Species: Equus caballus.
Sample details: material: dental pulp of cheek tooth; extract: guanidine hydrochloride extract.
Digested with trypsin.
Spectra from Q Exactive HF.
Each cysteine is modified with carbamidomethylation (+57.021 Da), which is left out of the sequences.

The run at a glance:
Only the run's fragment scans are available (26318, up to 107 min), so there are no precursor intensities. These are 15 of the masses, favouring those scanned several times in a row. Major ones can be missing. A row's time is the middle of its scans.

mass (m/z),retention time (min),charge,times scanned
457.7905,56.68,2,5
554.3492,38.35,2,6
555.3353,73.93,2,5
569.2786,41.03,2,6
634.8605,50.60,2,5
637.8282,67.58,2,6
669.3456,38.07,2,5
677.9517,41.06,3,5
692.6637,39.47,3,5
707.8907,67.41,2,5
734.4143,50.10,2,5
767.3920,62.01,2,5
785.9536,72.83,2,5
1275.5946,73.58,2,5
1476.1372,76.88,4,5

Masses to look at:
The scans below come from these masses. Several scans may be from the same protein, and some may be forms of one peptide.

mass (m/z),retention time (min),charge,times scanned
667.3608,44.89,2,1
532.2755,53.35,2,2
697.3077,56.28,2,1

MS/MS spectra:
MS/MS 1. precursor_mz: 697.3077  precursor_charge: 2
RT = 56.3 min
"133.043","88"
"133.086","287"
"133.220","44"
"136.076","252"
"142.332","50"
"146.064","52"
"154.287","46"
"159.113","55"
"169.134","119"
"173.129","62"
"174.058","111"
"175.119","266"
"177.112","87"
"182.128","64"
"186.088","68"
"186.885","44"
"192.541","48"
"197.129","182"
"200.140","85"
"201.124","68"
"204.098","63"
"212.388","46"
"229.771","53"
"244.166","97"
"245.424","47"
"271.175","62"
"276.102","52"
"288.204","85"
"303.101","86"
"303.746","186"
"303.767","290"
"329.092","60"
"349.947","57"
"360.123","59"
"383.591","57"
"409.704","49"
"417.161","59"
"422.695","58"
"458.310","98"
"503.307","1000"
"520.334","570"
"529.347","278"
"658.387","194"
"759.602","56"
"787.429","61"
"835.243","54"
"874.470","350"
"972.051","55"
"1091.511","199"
Plausible peptides:
  (ac)-MEGCSEEAGLLR - 0.99
From: Synaptopodin (SYNPO, A0A3Q2HD71)
Marked peaks: 175.119 (y1); 288.204 (y2); 458.310 (y4); 529.347 (y5); 658.387 (y6); 787.429 (y7); 874.470 (y8); 1091.511 (y10); 174.058 (b1); 303.101 (b2); 360.123 (b3); 271.175 (y2-NH3); 146.064 (a1); 417.161 (internal SEEA); 133.043 (imm. C(cam))

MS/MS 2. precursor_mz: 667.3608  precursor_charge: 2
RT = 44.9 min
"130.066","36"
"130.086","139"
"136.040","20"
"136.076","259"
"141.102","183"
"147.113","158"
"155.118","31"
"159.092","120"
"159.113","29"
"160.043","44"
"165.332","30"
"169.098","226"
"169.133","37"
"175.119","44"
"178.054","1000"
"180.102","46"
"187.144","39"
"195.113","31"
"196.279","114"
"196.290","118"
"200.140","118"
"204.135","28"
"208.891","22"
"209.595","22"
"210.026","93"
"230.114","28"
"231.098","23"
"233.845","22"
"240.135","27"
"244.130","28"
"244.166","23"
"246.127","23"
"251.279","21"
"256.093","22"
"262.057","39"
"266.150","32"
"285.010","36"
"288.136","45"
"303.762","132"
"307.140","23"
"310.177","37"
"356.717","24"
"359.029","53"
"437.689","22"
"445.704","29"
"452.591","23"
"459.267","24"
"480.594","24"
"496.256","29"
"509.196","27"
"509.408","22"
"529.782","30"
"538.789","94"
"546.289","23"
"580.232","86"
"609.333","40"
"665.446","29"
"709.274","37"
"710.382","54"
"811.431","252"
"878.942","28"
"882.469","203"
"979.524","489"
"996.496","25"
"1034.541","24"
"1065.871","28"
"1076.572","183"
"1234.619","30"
Plausible peptides:
  VSAPPATTSIFSR - 0.99
From: Synaptopodin (SYNPO, A0A3Q2HD71)
Marked peaks: 175.119 (y1); 609.333 (y5); 710.382 (y6); 811.431 (y7); 882.469 (y8); 979.524 (y9); 1076.572 (y10); 538.789 (y10^2+); 529.782 (y10-H2O^2+); 169.098 (b2-H2O); 240.135 (b3-H2O); 159.113 (a2); 266.150 (internal APP)

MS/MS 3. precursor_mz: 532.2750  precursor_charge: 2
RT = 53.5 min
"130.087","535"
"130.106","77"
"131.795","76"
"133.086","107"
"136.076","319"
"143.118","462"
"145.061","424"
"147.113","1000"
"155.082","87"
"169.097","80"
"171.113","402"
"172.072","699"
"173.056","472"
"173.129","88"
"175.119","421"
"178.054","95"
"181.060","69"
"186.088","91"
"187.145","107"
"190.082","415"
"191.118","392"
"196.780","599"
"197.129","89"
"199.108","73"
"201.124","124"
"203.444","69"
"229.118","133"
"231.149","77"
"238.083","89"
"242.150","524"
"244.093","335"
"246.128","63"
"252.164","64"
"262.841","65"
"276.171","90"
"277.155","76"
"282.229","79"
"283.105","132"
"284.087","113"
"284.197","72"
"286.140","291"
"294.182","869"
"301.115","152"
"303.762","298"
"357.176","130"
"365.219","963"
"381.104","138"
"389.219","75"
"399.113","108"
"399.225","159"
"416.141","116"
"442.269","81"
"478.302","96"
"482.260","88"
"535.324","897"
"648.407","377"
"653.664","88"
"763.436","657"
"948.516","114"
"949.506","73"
Plausible peptides:
  N(deam)GQDLGIAFK - 0.95
From: Heterogeneous nuclear ribonucleoprotein U (HNRNPU, A0A9L0RMH2)
Marked peaks: 147.113 (y1); 294.182 (y2); 365.219 (y3); 478.302 (y4); 535.324 (y5); 648.407 (y6); 763.436 (y7); 948.516 (y9); 173.056 (b2); 301.115 (b3); 416.141 (b4); 130.087 (y1-NH3); 276.171 (y2-H2O); 277.155 (y2-NH3); 283.105 (b3-H2O); 284.087 (b3-NH3); 399.113 (b4-NH3); 145.061 (a2); 143.118 (internal LG-CO); 171.113 (internal LG); 186.088 (internal GQ); 201.124 (internal DL-CO); 229.118 (internal DL); 242.150 (internal GIA); 244.093 (internal QD); 284.197 (internal LGI); 286.140 (internal DLG); 357.176 (internal QDL); 389.219 (internal GIAF); 399.225 (internal DLGI)

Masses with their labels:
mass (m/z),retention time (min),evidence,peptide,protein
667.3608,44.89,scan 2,VSAPPATTSIFSR,SYNPO
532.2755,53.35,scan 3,N(deam)GQDLGIAFK,HNRNPU
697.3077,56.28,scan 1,(ac)-MEGCSEEAGLLR,SYNPO

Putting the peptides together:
- Scans 1 and 2: 2 peptides of Synaptopodin (SYNPO, A0A3Q2HD71). These scans cover residues 244-255 and 403-415 of its 1156 residues.